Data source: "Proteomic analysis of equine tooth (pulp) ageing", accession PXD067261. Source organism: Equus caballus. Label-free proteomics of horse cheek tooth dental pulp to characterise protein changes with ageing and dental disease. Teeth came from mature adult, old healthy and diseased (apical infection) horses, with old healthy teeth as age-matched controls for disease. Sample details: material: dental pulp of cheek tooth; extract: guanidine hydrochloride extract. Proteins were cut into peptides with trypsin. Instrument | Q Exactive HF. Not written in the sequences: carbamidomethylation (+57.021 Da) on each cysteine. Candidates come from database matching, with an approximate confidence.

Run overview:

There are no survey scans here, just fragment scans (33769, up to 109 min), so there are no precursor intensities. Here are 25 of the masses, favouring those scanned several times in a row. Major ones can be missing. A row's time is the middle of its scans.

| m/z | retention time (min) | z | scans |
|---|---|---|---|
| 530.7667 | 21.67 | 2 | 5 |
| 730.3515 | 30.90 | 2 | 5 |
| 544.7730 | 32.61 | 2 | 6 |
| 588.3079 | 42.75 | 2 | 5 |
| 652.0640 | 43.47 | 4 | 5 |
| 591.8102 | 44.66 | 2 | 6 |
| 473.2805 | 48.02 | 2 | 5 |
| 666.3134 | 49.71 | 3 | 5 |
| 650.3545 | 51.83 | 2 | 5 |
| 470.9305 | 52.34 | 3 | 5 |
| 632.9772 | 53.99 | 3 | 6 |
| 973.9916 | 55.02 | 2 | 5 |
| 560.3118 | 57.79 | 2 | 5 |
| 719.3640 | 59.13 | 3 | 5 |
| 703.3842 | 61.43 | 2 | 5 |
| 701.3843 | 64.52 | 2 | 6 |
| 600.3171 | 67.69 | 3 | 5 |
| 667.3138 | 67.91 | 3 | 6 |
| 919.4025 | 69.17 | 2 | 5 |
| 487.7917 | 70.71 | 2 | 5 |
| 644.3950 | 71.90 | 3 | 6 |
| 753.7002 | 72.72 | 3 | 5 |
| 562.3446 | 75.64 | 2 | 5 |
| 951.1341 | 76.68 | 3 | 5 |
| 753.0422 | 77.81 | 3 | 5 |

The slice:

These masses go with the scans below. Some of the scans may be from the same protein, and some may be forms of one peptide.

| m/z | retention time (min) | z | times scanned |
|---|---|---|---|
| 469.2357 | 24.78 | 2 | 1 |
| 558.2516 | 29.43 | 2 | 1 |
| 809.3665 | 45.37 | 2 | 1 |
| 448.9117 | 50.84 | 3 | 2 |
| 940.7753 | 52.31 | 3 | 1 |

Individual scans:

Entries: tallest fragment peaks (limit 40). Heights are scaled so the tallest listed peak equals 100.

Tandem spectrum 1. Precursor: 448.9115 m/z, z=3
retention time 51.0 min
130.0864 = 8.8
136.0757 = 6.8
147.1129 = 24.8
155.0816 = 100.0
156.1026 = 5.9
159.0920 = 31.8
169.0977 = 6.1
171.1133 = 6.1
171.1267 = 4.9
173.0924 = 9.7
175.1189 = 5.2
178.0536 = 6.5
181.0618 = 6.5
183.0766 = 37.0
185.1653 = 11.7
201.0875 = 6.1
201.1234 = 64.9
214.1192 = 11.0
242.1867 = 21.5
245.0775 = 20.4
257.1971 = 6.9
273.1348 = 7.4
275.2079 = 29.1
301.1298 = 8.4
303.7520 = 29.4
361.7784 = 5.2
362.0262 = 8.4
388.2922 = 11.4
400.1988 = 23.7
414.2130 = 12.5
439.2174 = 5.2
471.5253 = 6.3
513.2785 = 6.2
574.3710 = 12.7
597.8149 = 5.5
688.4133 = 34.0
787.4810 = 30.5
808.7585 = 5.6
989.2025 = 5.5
Candidate peptides:
1. EAEDIVNWLKK, probability 0.99
Source protein: Protein disulfide-isomerase (P4HB, F7B821)
Marked peaks: {"130.0864": "y1-NH3", "147.1129": "y1", "159.0920": "imm W", "173.0924": "a2", "183.0766": "b2-H2O", "201.0875": "b2", "257.1971": "y2-H2O", "275.2079": "y2", "388.2922": "y3", "400.1988": "internal VNW", "414.2130": "internal NWL", "513.2785": "internal IVNW", "574.3710": "y4", "688.4133": "y5", "787.4810": "y6"}

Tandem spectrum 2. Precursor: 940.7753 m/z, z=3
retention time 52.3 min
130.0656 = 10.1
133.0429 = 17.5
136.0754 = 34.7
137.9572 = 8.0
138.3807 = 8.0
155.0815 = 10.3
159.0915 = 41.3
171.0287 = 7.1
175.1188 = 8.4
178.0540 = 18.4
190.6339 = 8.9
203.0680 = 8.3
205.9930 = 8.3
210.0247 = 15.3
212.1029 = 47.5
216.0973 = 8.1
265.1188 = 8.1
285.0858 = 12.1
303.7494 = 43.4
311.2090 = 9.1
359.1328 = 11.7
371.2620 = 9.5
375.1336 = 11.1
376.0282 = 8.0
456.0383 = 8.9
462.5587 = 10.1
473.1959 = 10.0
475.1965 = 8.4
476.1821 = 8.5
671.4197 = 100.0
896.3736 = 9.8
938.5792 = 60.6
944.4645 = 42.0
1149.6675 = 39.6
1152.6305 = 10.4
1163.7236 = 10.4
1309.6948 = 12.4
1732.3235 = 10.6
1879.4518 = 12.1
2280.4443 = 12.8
Candidate peptides:
1. WDGQTAICDDGAGYCPNPGIPLGTRK via the M+1 peak, probability 0.60
Source protein: Complement factor B (CFB, A0A3Q2IDD2), if the peptide is right
Marked peaks: {"133.0429": "imm C(cam)", "136.0754": "imm Y", "155.0815": "internal PG", "159.0915": "imm W", "212.1029": "internal PN", "359.1328": "b3", "671.4197": "y6", "938.5792": "y9", "944.4645": "y18++", "1149.6675": "y11", "1309.6948": "y12"}

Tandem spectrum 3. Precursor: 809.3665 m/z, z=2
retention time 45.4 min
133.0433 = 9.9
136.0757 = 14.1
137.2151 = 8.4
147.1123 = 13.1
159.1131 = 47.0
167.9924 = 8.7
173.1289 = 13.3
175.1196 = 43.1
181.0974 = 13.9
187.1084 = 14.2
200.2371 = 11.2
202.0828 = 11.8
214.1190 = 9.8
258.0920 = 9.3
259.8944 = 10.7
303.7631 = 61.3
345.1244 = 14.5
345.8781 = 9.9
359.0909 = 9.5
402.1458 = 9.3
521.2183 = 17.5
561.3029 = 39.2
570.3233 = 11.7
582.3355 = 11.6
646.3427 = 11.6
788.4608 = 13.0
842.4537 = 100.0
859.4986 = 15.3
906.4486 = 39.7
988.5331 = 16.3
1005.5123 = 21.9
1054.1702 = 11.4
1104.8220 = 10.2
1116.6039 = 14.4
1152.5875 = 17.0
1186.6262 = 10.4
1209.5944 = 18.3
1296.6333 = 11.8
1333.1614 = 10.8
Candidate peptides:
1. CPSGFYPYPM[+15.9949]QVR, probability 0.99
Source protein: Complement factor B (CFB, A0A3Q2IDD2)
Marked peaks: {"133.0433": "a1", "136.0757": "imm Y", "175.1196": "y1", "258.0920": "b2", "345.1244": "b3", "402.1458": "b4", "582.3355": "y5-CH4SO", "646.3427": "y5", "842.4537": "y7-CH4SO", "906.4486": "y7", "1152.5875": "y9-CH4SO"}

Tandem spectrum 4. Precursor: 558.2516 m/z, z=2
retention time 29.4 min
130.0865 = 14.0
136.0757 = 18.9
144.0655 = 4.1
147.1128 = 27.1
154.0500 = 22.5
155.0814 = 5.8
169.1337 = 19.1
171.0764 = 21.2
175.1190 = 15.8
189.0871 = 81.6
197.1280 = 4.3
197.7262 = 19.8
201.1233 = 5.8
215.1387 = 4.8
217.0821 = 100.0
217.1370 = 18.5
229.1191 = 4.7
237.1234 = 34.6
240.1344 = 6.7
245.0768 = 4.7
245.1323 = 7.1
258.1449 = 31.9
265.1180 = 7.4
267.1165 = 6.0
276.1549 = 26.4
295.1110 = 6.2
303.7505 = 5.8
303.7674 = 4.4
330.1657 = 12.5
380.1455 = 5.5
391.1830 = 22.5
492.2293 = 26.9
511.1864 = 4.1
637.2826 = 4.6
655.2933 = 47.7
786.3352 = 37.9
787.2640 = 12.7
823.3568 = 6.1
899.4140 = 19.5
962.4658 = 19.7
Candidate peptides:
1. SEIMYTDEK, probability 0.99
Source protein: Lipocalin/cytosolic fatty-acid binding domain-containing protein (LOC100050100, A0A3Q2GS71)
Marked peaks: {"130.0865": "y1-NH3", "136.0757": "imm Y", "147.1128": "y1", "189.0871": "a2", "217.0821": "b2", "217.1370": "internal IM-CO", "237.1234": "internal YT-CO", "245.0768": "internal DE", "245.1323": "internal IM", "258.1449": "y2-H2O", "265.1180": "internal YT", "267.1165": "internal MY-CO", "276.1549": "y2", "295.1110": "internal MY", "330.1657": "b3", "380.1455": "internal YTD", "391.1830": "y3", "492.2293": "y4", "511.1864": "internal MYTD", "637.2826": "y5-H2O", "655.2933": "y5", "786.3352": "y6", "899.4140": "y7"}

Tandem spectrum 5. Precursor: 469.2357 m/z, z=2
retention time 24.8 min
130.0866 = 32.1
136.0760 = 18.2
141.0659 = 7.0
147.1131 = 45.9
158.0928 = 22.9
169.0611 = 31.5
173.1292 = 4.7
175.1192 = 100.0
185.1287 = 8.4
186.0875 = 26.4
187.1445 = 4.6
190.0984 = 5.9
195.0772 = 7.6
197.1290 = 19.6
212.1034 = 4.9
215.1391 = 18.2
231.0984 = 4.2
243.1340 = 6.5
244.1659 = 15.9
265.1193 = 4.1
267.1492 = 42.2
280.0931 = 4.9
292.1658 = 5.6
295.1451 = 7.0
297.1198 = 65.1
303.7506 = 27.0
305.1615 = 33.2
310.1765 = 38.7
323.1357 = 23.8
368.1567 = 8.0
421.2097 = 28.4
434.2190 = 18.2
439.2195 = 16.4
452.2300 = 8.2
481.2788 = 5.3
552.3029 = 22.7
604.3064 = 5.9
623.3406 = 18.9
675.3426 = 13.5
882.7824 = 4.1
Candidate peptides:
1. EGQALEYK, probability 0.99
Source protein: Complement factor B (CFB, A0A3Q2IDD2)
Marked peaks: {"130.0866": "y1-NH3", "136.0760": "imm Y", "147.1131": "y1", "158.0928": "internal GQ-CO", "169.0611": "b2-H2O", "185.1287": "internal AL", "186.0875": "internal GQ", "215.1391": "internal LE-CO", "243.1340": "internal LE", "292.1658": "y2-H2O", "297.1198": "b3-H2O", "310.1765": "y2", "368.1567": "b4-H2O", "421.2097": "y3-H2O", "439.2195": "y3", "552.3029": "y4", "623.3406": "y5"}

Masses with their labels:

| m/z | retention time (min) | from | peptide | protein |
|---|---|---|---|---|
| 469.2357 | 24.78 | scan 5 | EGQALEYK | CFB |
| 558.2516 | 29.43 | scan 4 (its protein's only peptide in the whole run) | SEIMYTDEK | Lipocalin/cytosolic fatty-acid binding domain-containing protein (A0A3Q2GS71) (rests on one peptide) |
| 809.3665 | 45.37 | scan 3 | CPSGFYPYPM[+15.9949]QVR | CFB |
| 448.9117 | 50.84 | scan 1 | EAEDIVNWLKK | P4HB |
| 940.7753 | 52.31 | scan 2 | WDGQTAICDDGAGYCPNPGIPLGTRK via the M+1 peak (uncertain) | CFB, if the peptide is right |

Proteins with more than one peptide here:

- Scans 3 and 5: 2 peptides of Complement factor B (CFB, A0A3Q2IDD2). These scans cover residues 54-74 of its 768 residues. Scan 2 may belong here too.